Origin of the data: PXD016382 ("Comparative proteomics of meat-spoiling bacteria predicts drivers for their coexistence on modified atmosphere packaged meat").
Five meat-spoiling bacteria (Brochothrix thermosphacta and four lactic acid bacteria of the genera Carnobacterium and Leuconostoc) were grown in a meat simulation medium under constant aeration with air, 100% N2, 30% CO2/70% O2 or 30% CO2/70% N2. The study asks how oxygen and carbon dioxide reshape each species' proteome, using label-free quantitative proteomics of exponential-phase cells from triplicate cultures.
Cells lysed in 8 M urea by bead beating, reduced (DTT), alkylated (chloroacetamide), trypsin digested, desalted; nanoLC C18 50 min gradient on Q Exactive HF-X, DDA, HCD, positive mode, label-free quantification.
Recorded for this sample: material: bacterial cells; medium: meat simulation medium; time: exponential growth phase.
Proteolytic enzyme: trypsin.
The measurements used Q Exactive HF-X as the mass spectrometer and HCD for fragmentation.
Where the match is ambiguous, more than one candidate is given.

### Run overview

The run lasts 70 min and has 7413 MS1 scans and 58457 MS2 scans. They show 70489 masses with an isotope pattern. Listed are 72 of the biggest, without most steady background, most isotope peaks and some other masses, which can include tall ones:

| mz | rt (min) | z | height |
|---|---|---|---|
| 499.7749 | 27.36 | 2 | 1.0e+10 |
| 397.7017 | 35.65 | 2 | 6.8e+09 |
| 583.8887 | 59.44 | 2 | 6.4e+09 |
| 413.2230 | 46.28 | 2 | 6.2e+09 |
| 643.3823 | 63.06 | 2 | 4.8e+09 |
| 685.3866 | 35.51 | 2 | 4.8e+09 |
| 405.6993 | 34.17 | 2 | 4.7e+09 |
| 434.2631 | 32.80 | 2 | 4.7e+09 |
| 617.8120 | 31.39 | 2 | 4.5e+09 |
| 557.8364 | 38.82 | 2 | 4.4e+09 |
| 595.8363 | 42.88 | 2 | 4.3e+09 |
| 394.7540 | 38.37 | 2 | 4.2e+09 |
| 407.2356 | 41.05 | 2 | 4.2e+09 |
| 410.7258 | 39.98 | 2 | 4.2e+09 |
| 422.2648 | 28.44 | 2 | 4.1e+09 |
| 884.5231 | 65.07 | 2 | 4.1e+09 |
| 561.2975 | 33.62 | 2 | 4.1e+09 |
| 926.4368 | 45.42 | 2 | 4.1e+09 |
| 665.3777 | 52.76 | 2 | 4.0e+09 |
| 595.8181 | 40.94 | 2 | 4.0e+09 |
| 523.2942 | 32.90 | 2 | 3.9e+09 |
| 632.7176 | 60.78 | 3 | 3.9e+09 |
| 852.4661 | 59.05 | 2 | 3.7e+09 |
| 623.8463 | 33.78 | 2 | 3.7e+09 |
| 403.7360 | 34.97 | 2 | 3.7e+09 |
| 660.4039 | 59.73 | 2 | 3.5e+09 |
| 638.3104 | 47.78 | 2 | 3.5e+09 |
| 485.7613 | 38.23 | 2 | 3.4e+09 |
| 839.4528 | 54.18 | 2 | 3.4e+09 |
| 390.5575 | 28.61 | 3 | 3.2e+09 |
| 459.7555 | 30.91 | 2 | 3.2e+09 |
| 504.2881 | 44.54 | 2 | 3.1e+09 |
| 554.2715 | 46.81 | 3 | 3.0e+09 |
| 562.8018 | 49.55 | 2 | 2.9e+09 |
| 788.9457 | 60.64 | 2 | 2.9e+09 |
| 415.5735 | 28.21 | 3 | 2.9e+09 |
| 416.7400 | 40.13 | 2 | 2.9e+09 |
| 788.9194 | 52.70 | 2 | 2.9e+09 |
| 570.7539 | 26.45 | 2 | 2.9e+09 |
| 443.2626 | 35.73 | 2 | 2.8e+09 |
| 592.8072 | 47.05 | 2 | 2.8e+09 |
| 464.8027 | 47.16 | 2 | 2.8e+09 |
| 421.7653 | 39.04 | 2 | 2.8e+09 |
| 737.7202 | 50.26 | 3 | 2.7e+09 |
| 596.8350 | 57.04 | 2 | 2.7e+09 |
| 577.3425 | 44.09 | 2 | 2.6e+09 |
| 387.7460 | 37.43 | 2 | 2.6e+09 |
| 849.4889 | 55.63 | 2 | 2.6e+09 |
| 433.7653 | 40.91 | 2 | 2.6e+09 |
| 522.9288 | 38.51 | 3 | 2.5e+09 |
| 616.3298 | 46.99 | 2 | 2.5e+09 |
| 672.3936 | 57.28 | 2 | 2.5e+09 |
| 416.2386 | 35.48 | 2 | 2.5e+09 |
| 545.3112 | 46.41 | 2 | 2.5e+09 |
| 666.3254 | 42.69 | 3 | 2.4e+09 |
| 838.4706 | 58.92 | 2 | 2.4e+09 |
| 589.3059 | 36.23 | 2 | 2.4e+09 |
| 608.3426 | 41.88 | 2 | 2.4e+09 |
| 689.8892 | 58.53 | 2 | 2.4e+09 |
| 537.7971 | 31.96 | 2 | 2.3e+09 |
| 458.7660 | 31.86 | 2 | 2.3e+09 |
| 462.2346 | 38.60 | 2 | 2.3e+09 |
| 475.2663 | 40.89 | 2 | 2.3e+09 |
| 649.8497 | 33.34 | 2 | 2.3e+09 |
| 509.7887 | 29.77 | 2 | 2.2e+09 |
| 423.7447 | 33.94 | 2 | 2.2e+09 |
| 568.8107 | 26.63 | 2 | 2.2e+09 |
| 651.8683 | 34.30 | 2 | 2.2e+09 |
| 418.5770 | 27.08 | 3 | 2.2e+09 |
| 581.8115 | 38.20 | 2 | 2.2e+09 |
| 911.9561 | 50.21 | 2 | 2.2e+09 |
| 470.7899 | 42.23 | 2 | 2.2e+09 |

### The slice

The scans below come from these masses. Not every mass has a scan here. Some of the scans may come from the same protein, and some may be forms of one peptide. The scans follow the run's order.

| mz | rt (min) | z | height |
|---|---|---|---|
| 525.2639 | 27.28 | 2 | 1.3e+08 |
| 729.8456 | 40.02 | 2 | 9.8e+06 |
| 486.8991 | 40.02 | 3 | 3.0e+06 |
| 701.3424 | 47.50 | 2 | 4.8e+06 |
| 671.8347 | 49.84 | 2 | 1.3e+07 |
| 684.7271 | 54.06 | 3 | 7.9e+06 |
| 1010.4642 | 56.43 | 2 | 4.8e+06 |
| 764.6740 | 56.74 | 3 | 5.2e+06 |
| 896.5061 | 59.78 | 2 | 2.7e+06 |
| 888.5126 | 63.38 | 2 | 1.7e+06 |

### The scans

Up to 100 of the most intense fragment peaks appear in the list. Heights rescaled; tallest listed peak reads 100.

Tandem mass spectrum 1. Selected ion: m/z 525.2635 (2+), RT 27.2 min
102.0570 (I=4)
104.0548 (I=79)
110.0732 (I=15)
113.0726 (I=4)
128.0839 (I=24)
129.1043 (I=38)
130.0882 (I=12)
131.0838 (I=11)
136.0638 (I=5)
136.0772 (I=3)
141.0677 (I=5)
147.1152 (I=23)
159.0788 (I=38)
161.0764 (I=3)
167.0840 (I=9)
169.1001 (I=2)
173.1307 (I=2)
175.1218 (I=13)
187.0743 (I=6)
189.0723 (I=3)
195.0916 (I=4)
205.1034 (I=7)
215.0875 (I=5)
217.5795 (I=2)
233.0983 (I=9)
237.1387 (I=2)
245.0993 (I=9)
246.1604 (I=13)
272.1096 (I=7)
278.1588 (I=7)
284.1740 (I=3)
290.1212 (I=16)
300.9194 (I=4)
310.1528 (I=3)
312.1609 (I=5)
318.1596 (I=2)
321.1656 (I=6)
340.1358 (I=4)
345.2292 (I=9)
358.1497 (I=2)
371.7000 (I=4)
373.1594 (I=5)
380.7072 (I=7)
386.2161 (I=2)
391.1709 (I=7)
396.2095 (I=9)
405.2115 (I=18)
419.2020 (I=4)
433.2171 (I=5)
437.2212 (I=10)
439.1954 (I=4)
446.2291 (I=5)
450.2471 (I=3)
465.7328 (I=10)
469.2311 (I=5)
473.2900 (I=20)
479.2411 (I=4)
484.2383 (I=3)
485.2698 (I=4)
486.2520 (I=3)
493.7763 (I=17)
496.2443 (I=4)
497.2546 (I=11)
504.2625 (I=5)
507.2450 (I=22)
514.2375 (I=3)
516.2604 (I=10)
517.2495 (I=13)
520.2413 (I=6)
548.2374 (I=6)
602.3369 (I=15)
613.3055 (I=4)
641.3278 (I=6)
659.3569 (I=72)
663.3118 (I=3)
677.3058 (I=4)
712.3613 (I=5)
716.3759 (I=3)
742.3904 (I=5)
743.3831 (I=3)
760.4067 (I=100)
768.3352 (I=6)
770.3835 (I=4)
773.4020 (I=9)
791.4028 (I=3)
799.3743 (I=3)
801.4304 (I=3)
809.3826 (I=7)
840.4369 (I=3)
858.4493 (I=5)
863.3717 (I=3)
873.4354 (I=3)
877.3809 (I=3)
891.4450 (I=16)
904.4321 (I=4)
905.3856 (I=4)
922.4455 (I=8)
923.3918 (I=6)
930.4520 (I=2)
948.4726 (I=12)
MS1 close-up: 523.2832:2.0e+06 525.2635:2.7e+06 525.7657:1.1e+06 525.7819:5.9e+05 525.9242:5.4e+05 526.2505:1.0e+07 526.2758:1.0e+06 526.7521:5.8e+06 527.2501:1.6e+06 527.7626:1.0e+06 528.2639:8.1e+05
Peptide candidates:
1) TGMTGEQVAR (99%)
From: Putative metal-dependent protease/peptidase YugP (BTBSAS_110066, A0A2X0PY45)
Peak identities: 102.06 E immonium, 104.05 M immonium, 131.08 a(2), 141.07 b(2)-H2O, 159.08 b(2), 161.08 internal GM-CO, 175.12 y(1), 187.07 internal GE, 189.07 internal GM, 205.10 internal MT-CO, 215.09 internal MT-H2O, 233.10 internal MT, 246.16 y(2), 272.11 b(3)-H2O, 290.12 b(3), 345.23 y(3), 371.70 y(7)-H2O++, 373.16 b(4)-H2O, 380.71 y(7)++, 391.17 b(4), 437.22 y(8)-H2O++, 446.23 y(8)++, 465.73 y(9)-H2O++, 473.29 y(4), 516.26 p-H2O++, 602.34 y(5), 659.36 y(6), 742.39 y(7)-H2O, 743.38 y(7)-NH3, 760.41 y(7), 873.44 y(8)-H2O, 891.45 y(8), 948.47 y(9)

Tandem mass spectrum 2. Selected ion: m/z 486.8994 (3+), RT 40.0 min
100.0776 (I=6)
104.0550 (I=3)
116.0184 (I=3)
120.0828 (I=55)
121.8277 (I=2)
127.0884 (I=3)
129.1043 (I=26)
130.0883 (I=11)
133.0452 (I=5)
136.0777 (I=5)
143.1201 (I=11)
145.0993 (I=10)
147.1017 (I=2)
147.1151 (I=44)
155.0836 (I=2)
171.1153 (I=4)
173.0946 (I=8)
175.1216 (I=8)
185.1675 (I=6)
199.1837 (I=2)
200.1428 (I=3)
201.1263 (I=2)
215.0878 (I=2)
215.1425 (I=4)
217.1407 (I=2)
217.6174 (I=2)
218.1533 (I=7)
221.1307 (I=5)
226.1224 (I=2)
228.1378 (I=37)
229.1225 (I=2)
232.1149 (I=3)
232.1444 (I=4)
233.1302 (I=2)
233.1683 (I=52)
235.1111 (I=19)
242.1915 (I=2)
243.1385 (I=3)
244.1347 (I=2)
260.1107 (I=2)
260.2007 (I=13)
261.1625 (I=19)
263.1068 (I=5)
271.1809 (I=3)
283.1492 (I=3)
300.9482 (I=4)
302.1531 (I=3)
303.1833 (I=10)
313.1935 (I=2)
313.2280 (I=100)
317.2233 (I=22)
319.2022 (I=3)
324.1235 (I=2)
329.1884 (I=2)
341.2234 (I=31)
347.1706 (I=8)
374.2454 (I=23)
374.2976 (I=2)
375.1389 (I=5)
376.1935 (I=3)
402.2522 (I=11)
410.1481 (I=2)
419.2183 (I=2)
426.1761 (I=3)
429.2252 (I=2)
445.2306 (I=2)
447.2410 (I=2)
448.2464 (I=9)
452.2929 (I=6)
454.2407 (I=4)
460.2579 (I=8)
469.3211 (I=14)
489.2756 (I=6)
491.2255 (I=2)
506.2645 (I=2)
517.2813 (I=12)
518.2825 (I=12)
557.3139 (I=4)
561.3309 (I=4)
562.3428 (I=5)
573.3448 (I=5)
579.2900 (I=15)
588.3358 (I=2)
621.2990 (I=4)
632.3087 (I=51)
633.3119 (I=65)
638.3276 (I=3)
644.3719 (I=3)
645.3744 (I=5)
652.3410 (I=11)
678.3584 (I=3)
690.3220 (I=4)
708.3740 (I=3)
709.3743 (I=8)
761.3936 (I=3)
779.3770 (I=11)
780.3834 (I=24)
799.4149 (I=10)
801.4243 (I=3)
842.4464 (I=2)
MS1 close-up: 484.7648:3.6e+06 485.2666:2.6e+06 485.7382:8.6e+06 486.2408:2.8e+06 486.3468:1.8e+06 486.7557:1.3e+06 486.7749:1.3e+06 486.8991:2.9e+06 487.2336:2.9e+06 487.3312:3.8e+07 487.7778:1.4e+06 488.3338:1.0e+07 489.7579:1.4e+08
Peptide candidates:
1) KTEFDC[+57.0215]VMTEAK (99%)
From: Carbonic anhydrase (BTBSAS_10144, A0A1D2KNE6)
Peak identities: 104.06 M immonium, 120.08 F immonium, 129.10 y(1)-H2O, 130.09 y(1)-NH3, 133.05 C(cam) immonium, 147.12 y(1), 200.14 y(2)-H2O, 201.13 y(2)-NH3, 218.15 y(2), 329.19 y(3)-H2O, 448.25 y(4), 506.26 b(4), 579.29 y(5), 621.30 b(5), 678.36 y(6)

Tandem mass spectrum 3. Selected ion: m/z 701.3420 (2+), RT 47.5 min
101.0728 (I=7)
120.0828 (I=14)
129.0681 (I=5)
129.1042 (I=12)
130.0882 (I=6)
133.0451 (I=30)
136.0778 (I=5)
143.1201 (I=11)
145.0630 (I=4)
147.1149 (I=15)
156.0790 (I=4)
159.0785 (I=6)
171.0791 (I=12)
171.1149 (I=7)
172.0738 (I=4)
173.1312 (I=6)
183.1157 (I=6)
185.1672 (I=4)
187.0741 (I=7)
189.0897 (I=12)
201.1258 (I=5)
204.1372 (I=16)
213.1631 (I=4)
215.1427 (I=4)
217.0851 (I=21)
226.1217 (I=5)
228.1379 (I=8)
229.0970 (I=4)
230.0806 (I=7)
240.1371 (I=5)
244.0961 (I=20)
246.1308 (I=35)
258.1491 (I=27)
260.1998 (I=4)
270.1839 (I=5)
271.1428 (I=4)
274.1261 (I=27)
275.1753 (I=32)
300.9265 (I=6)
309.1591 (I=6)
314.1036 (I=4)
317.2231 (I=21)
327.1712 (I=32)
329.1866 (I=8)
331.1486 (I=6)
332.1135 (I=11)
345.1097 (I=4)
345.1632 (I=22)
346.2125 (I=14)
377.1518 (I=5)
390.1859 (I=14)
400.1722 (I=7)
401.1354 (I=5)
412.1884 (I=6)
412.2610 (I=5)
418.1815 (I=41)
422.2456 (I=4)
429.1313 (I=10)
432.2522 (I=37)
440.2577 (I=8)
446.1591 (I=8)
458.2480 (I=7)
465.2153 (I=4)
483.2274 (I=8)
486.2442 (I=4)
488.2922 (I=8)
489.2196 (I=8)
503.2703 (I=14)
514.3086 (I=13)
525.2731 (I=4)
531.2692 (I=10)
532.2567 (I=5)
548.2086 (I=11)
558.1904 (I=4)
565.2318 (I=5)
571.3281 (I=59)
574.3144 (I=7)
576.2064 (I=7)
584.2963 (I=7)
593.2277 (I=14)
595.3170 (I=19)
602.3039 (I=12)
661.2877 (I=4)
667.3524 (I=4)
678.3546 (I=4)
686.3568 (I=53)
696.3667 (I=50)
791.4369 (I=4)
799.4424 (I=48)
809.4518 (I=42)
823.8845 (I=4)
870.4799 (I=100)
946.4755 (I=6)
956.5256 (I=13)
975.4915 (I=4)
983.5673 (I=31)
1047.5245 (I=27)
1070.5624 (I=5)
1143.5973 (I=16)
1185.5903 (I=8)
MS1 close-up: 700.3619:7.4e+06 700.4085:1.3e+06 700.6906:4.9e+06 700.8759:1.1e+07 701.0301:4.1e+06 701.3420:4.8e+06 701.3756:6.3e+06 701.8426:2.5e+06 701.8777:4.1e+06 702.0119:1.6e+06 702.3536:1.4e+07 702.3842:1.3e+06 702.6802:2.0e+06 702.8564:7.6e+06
Peptide candidates:
1) TDDNFITYN[+0.9840]GLK (99%)
From: Carbonic anhydrase (BTBSAS_10144, A0A1D2KNE6)
Peak identities: 120.08 F immonium, 129.10 y(1)-H2O, 130.09 y(1)-NH3, 136.08 Y immonium, 147.11 y(1), 189.09 a(2), 217.09 b(2), 260.20 y(2), 314.10 b(3)-H2O, 317.22 y(3), 332.11 b(3), 345.11 internal DDN, 377.15 internal DNF, 429.13 b(4)-NH3, 432.25 y(4), 446.16 b(4), 565.23 a(5), 576.21 b(5)-NH3, 584.30 y(10)-H2O++, 593.23 b(5), 595.32 y(5), 678.35 y(6)-H2O, 696.37 y(6), 791.44 y(7)-H2O, 809.45 y(7), 956.53 y(8), 1070.56 y(9), 1185.59 y(10)

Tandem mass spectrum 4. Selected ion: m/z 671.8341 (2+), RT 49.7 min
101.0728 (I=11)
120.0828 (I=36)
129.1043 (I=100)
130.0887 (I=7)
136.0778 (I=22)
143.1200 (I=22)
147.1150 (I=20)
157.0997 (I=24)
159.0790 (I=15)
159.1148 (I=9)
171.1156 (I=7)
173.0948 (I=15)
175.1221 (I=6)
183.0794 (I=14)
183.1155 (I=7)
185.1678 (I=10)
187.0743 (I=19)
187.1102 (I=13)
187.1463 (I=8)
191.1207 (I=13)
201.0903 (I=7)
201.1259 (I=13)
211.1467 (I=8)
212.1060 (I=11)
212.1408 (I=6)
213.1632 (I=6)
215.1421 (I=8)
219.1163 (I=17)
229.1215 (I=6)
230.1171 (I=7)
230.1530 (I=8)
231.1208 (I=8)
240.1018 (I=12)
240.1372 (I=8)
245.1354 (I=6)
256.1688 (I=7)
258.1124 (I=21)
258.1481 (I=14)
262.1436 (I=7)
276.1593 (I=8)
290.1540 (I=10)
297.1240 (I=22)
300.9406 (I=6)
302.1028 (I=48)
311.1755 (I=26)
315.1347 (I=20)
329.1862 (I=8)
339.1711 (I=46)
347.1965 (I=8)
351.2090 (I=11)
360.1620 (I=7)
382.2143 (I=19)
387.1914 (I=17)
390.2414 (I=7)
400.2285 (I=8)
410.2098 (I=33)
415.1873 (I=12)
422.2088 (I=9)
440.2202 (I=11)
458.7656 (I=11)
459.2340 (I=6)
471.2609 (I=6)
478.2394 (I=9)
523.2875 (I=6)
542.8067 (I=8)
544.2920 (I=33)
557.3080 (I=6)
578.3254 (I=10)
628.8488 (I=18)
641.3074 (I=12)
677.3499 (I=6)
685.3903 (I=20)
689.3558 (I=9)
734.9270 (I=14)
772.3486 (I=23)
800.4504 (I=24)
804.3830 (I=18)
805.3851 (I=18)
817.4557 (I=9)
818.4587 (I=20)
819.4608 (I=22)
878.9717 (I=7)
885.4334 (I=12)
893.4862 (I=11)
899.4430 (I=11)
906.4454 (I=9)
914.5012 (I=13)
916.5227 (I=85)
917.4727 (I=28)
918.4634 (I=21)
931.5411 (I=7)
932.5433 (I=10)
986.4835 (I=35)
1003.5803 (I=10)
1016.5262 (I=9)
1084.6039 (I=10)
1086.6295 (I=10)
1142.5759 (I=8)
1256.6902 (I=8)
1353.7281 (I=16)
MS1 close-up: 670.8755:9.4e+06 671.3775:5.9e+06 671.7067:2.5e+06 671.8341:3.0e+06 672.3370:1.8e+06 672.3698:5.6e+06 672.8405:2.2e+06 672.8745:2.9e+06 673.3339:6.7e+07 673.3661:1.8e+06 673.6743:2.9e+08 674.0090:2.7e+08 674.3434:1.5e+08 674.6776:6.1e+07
Peptide candidates:
1) EAGVTIMYMAEK (99%)
From: Methionyl-tRNA formyltransferase (fmt, A0A1D2JXB8)
Peak identities: 129.10 y(1)-H2O, 130.09 y(1)-NH3, 136.08 Y immonium, 147.12 y(1), 173.09 a(2), 183.08 b(2)-H2O, 201.09 b(2), 230.12 a(3), 240.10 b(3)-H2O, 258.11 b(3), 258.15 y(2)-H2O, 276.16 y(2), 329.19 y(3)-H2O, 339.17 b(4)-H2O, 347.20 y(3), 440.22 b(5)-H2O, 478.24 y(4), 641.31 y(5), 772.35 y(6), 885.43 y(7), 986.48 y(8), 1142.58 y(10)
Probably co-isolated: DADIMVITAGINQKPGQSR (3+), giving 175.12 y(1), 187.07 b(2), 302.10 b(3), 415.19 b(4), 544.29 y(5), 800.45 y(7), 1084.60 y(10), 1256.69 y(12)

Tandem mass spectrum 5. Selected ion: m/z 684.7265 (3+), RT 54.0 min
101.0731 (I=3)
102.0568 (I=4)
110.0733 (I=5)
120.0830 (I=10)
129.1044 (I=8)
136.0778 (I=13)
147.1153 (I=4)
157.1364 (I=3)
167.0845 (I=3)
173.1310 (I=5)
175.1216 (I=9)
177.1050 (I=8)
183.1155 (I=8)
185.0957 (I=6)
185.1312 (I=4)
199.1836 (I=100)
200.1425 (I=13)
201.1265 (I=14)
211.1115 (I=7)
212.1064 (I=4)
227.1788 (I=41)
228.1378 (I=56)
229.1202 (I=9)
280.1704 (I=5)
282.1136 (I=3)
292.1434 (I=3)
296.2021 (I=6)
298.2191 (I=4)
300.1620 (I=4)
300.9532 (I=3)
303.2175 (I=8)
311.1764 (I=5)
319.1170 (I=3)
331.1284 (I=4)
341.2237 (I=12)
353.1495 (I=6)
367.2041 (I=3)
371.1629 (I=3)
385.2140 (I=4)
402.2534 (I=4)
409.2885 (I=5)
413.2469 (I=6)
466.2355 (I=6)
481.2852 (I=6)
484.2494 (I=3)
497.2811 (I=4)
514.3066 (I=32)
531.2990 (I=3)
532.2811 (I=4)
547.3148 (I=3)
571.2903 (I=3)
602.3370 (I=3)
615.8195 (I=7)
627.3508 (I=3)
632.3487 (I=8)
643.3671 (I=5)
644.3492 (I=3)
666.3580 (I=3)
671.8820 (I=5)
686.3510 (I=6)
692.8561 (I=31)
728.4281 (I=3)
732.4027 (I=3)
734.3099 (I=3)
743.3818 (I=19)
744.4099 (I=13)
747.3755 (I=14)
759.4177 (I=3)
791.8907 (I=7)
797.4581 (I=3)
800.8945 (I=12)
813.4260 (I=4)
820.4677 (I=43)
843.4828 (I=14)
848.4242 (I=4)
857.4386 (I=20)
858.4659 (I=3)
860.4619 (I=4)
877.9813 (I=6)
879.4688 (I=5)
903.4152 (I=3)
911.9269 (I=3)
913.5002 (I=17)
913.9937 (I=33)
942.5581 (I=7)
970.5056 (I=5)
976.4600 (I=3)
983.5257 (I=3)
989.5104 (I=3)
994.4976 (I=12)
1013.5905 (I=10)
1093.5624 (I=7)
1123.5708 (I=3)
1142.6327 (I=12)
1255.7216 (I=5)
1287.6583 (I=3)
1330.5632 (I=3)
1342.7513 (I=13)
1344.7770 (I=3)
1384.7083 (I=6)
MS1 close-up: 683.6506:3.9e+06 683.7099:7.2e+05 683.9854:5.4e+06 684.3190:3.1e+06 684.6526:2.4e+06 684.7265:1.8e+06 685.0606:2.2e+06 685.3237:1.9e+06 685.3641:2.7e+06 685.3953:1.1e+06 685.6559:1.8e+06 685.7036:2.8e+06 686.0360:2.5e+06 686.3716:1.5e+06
Peptide candidates:
1) LIADPSISIEAVVTQPDRK (99%)
From: Methionyl-tRNA formyltransferase (fmt, A0A1D2JXB8)
Peak identities: 101.07 Q immonium, 102.06 E immonium, 129.10 y(1)-H2O, 147.12 y(1), 199.18 a(2), 227.18 b(2), 298.22 b(3), 300.16 internal IAD, 303.22 y(2), 371.16 internal ADPS, 385.21 internal PSIS, 413.25 b(4), 643.37 y(5), 671.88 y(12)++, 728.43 y(13)++, 744.41 y(6), 797.46 b(8), 820.47 y(15)++, 843.48 y(7), 877.98 y(16)++, 913.50 y(17)++, 913.99 y(17)++ iso1, 942.56 y(8), 1013.59 y(9), 1142.63 y(10), 1255.72 y(11), 1342.75 y(12)
Probably co-isolated: INIIDTPGHVDFTVEVER (3+), giving 175.12 y(1), 228.14 b(2), 341.22 b(3), 532.28 y(4), 732.40 y(6), 879.47 y(7), 994.50 y(8), 1093.56 y(9), 1287.66 y(11), 1384.71 y(12)

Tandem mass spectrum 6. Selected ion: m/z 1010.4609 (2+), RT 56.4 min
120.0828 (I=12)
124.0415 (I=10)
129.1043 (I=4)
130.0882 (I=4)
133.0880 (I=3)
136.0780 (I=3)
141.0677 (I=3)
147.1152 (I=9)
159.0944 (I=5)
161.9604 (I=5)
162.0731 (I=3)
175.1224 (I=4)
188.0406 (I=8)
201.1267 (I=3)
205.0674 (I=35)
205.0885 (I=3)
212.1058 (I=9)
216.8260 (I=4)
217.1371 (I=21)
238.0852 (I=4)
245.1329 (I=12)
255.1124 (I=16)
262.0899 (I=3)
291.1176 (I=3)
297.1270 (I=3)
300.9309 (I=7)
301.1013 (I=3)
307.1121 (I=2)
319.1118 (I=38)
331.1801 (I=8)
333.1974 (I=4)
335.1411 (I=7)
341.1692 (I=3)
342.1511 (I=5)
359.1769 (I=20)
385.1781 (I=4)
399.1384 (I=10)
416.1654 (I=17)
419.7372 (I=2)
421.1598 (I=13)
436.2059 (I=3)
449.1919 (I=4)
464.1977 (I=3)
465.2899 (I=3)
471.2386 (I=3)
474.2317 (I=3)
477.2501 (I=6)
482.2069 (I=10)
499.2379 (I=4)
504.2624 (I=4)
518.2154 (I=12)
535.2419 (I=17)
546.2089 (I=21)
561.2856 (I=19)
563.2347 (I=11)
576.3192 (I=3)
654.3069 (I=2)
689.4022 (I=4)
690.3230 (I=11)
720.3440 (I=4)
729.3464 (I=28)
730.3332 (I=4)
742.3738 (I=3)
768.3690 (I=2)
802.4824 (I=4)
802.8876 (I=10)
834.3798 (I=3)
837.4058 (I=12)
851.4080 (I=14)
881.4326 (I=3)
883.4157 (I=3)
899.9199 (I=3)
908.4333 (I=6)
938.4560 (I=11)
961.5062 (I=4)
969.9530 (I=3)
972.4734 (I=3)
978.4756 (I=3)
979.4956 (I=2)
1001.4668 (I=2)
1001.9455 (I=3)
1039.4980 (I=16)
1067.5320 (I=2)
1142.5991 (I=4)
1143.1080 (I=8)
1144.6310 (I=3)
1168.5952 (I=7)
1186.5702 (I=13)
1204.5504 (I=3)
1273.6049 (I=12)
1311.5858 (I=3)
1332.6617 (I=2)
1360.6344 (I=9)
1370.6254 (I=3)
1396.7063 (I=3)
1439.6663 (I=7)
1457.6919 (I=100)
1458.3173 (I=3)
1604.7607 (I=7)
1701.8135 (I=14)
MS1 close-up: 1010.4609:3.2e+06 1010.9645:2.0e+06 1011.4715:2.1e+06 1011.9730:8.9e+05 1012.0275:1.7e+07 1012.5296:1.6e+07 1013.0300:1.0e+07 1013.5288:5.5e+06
Peptide candidates:
1) GM[+15.9949]NPFPSSFTTFEGGNWK (99%)
From: Methionyl-tRNA formyltransferase (fmt, A0A1D2JXB8)
Peak identities: 120.08 F immonium, 129.10 y(1)-H2O, 130.09 y(1)-NH3, 141.07 b(2)-CH4SO, 147.12 y(1), 159.09 W immonium, 205.07 b(2), 212.11 internal NP, 217.14 internal PF-CO, 245.13 internal PF, 255.11 b(3)-CH4SO, 262.09 internal M[+15.9949]N, 291.12 a(3), 301.10 b(3)-H2O, 319.11 b(3), 333.20 y(2), 359.18 internal NPF, 399.14 b(4)-NH3, 416.17 b(4), 499.24 b(5)-CH4SO, 504.26 y(4), 535.24 a(5), 546.21 b(5)-NH3, 561.29 y(5), 563.23 b(5), 690.32 y(6), 720.34 y(13)-H2O++, 729.35 y(13)++, 802.89 y(14)++, 837.41 y(7), 851.41 y(15)++, 899.92 y(16)-NH3++, 908.43 y(16)++, 938.46 y(8), 1001.47 p-H2O++, 1001.95 p-NH3++, 1039.50 y(9), 1186.57 y(10), 1273.60 y(11), 1360.63 y(12), 1439.67 y(13)-H2O, 1457.69 y(13), 1604.76 y(14), 1701.81 y(15)

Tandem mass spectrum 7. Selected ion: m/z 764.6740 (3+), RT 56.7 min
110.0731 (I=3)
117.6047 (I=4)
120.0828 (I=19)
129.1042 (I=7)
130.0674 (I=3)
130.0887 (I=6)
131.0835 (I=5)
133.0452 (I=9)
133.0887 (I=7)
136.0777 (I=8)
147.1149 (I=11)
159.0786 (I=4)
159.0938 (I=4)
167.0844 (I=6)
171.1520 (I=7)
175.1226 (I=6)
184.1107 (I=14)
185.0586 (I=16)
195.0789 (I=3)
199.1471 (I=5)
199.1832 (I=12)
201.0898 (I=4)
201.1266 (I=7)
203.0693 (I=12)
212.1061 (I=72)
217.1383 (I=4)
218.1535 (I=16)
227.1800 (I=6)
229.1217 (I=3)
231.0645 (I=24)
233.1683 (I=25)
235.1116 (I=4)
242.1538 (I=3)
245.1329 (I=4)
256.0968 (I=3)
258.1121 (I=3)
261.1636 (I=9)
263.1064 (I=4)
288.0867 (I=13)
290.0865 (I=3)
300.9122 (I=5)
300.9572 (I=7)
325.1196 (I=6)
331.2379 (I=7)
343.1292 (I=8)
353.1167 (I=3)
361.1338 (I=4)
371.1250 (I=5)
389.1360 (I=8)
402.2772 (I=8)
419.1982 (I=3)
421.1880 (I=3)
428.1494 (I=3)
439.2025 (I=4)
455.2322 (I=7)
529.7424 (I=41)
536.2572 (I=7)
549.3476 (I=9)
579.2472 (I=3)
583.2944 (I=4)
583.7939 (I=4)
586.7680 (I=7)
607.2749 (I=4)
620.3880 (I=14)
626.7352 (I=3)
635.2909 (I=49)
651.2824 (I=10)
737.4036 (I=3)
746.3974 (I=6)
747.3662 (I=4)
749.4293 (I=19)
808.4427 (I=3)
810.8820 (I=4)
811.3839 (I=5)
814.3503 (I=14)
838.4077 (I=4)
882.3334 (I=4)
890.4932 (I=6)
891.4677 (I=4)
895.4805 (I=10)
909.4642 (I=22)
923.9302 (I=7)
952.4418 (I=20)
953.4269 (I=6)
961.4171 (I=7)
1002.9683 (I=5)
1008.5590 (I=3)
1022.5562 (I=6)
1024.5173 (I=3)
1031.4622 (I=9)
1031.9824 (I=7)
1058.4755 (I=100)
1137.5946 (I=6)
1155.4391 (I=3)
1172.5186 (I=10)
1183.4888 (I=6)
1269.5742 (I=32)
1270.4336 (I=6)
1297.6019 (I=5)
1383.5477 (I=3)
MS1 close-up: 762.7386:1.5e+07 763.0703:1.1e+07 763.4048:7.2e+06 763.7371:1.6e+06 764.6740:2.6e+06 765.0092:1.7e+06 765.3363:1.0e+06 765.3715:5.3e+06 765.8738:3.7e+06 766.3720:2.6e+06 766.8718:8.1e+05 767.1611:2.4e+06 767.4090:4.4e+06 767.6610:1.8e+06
Peptide candidates:
1) DDGTGPEHWC[+57.0215]DLC[+57.0215]EAFAIAK (99%)
From: Carbonic anhydrase (BTBSAS_10144, A0A1D2KNE6)
Peak identities: 110.07 H immonium, 120.08 F immonium, 129.10 y(1)-H2O, 130.09 y(1)-NH3, 133.05 C(cam) immonium, 147.11 y(1), 159.09 W immonium, 201.13 y(2)-NH3, 203.07 a(2), 218.15 y(2), 231.06 b(2), 288.09 b(3), 331.24 y(3), 371.13 b(4)-H2O, 389.14 b(4), 402.28 y(4), 419.20 internal EAFA, 421.19 internal GPEH, 428.15 b(5)-H2O, 455.23 y(8)++, 549.35 y(5), 620.39 y(6), 626.74 b(11)-H2O++, 749.43 y(7), 810.88 y(13)++, 811.38 y(13)++ iso1, 909.46 y(8), 923.93 y(15)++, 952.44 y(16)++, 1002.97 y(17)++, 1022.56 y(9), 1155.44 b(10), 1297.60 y(11), 1383.55 b(12)
Probably co-isolated: FLPNPFYDETMR (2+), giving 175.12 y(1), 261.16 b(2), 536.26 y(4), 651.28 y(5), 814.35 y(6), 961.42 y(7), 1058.48 y(8), 1172.52 y(9), 1269.57 y(10)

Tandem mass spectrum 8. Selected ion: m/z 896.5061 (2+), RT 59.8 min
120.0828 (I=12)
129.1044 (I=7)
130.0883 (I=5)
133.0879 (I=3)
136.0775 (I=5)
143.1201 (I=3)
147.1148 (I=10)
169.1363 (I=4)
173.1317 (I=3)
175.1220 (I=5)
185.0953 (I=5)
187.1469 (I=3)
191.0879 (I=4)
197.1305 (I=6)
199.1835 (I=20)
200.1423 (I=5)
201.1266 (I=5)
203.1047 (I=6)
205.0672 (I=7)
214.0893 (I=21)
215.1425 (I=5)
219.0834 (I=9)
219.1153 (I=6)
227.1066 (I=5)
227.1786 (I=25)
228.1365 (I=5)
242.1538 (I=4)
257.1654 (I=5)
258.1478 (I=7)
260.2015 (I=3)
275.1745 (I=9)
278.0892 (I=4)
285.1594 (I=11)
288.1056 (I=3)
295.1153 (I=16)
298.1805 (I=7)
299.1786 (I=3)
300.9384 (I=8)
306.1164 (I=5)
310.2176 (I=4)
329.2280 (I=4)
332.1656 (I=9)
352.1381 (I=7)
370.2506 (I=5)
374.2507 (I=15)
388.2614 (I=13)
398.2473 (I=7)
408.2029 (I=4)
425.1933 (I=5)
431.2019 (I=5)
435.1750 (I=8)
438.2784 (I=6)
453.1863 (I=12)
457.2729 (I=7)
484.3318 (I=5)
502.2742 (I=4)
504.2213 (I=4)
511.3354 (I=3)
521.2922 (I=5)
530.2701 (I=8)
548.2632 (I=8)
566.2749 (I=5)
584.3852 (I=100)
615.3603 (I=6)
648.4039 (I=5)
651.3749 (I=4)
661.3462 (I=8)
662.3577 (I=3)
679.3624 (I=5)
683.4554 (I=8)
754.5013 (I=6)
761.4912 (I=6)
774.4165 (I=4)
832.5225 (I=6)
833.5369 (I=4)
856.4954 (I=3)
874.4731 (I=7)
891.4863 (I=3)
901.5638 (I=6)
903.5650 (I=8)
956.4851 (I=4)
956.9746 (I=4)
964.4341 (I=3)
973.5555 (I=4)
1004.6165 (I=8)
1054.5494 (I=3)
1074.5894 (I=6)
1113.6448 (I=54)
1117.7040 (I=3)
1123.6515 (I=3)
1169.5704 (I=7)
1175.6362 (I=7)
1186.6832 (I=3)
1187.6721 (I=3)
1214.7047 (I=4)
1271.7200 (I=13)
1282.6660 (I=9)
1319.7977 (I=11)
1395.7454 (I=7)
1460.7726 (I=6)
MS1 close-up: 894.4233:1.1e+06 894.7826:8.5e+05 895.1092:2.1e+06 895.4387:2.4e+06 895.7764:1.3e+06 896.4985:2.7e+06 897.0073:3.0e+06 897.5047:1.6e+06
Peptide candidates:
1) IIFM[+15.9949]GTPDFAVPVLQK (99%)
From: Methionyl-tRNA formyltransferase (fmt, A0A1D2JXB8)
Peak identities: 120.08 F immonium, 129.10 y(1)-H2O, 130.09 y(1)-NH3, 147.11 y(1), 199.18 a(2), 227.18 b(2), 257.17 y(2)-H2O, 258.15 y(2)-NH3, 275.17 y(2), 288.11 internal M[+15.9949]GT-H2O, 306.12 internal M[+15.9949]GT, 310.22 internal PVL, 352.14 internal FM[+15.9949]G, 370.25 y(3)-H2O, 374.25 b(3), 388.26 y(3), 408.20 internal IFM[+15.9949], 431.20 internal PDFA, 438.28 internal PVLQ, 453.19 internal FM[+15.9949]GT, 521.29 b(4), 530.27 internal PDFAV, 584.39 y(5), 615.36 b(6)-CH4SO, 661.35 b(6)-H2O, 679.36 b(6), 683.46 y(6), 774.42 y(14)-H2O++, 901.56 y(8), 1113.64 y(10), 1214.70 y(11), 1271.72 y(12)

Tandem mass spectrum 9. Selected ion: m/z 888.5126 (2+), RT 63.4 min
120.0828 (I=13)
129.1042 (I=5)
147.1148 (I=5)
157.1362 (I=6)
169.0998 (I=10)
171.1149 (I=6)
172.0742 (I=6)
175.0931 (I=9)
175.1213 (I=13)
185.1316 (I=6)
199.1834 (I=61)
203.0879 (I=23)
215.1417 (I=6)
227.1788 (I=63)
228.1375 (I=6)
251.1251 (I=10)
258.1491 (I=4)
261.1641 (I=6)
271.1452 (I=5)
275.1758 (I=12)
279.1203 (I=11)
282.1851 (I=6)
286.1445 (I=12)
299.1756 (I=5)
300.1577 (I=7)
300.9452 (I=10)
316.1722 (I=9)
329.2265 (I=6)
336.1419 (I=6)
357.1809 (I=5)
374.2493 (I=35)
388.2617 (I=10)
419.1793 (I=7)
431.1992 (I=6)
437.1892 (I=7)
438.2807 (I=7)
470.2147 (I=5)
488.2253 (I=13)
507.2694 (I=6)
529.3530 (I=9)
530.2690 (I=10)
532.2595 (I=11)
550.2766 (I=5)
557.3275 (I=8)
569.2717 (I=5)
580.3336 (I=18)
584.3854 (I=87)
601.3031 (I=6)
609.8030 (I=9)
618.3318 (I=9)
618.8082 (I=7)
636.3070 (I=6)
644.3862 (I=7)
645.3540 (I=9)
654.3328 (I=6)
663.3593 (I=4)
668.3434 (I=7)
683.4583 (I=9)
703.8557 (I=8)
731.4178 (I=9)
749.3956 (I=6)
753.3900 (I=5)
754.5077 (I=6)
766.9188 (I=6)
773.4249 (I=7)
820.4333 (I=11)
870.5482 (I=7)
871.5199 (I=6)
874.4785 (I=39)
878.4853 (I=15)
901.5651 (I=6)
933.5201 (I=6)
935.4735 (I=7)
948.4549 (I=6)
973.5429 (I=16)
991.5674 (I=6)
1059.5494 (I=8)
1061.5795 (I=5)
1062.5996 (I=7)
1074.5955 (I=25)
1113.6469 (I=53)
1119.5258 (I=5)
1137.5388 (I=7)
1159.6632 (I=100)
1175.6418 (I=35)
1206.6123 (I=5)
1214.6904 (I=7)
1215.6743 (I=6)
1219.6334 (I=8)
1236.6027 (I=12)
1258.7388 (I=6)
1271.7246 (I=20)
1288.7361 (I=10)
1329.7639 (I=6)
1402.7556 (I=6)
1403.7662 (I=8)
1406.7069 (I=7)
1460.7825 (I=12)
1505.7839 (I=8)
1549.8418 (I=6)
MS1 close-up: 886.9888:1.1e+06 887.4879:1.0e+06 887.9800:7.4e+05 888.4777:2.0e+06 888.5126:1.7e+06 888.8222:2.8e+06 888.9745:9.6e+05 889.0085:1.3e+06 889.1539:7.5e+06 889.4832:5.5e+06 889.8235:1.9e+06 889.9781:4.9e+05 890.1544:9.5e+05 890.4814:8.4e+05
Compared with scan 8, this peptide measures about 15.99 Da lighter. The peaks in common include scan 8's y(2), y(3), y(5), y(6), y(8), y(10), y(11) and y(12). Moved by the same mass: scan 8's b(6) to 663.36.
Peptide candidates:
1) IIFMGTPDFAVPVLQK (90%)
From: Methionyl-tRNA formyltransferase (fmt, A0A1D2JXB8)
Peak identities: 120.08 F immonium, 129.10 y(1)-H2O, 147.11 y(1), 199.18 a(2), 227.18 b(2), 258.15 y(2)-NH3, 275.18 y(2), 336.14 internal FMG, 374.25 b(3), 388.26 y(3), 431.20 internal PDFA, 437.19 internal FMGT, 438.28 internal PVLQ, 530.27 internal PDFAV, 557.33 y(10)++, 584.39 y(5), 645.35 b(6)-H2O, 663.36 b(6), 683.46 y(6), 901.57 y(8), 1113.65 y(10), 1214.69 y(11), 1271.72 y(12), 1402.76 y(13), 1403.77 y(13) iso1, 1549.84 y(14)
Probably co-isolated: GNVPSHTEIDSVVAVPALFLQEVSR (3+), giving 172.07 b(2), 175.12 y(1), 271.15 b(3), 618.33 y(5), 731.42 y(6), 878.49 y(7), 935.47 b(9), 991.57 y(8), 1137.54 b(11), 1159.66 y(10), 1236.60 b(12), 1258.74 y(11), 1329.76 y(12), 1406.71 b(14), 1505.78 b(15)

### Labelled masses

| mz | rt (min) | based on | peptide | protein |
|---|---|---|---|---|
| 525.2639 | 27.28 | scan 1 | TGMTGEQVAR | Putative metal-dependent protease/peptidase YugP (A0A2X0PY45) |
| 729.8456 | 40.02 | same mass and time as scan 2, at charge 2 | KTEFDC[+57.0215]VMTEAK | Carbonic anhydrase (A0A1D2KNE6) |
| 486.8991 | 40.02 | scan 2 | KTEFDC[+57.0215]VMTEAK | Carbonic anhydrase (A0A1D2KNE6) |
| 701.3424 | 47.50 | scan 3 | TDDNFITYN[+0.9840]GLK | Carbonic anhydrase (A0A1D2KNE6) |
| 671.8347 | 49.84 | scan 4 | EAGVTIMYMAEK | fmt |
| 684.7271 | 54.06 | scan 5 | LIADPSISIEAVVTQPDRK | fmt |
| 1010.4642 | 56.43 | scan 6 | GM[+15.9949]NPFPSSFTTFEGGNWK | fmt |
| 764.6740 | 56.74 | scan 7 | DDGTGPEHWC[+57.0215]DLC[+57.0215]EAFAIAK | Carbonic anhydrase (A0A1D2KNE6) |
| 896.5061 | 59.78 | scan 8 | IIFM[+15.9949]GTPDFAVPVLQK | fmt |
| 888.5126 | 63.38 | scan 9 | IIFMGTPDFAVPVLQK | fmt |

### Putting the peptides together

- Scans 2, 3 and 7: 3 peptides of Carbonic anhydrase (BTBSAS_10144, A0A1D2KNE6). These scans cover residues 13-32, 62-73 and 81-92 of its 236 residues.
- Scans 4, 5, 6, 8 and 9: 4 peptides of Methionyl-tRNA formyltransferase (fmt, A0A1D2JXB8). These scans cover residues 4-38, 132-143 and 228-245 of its 314 residues.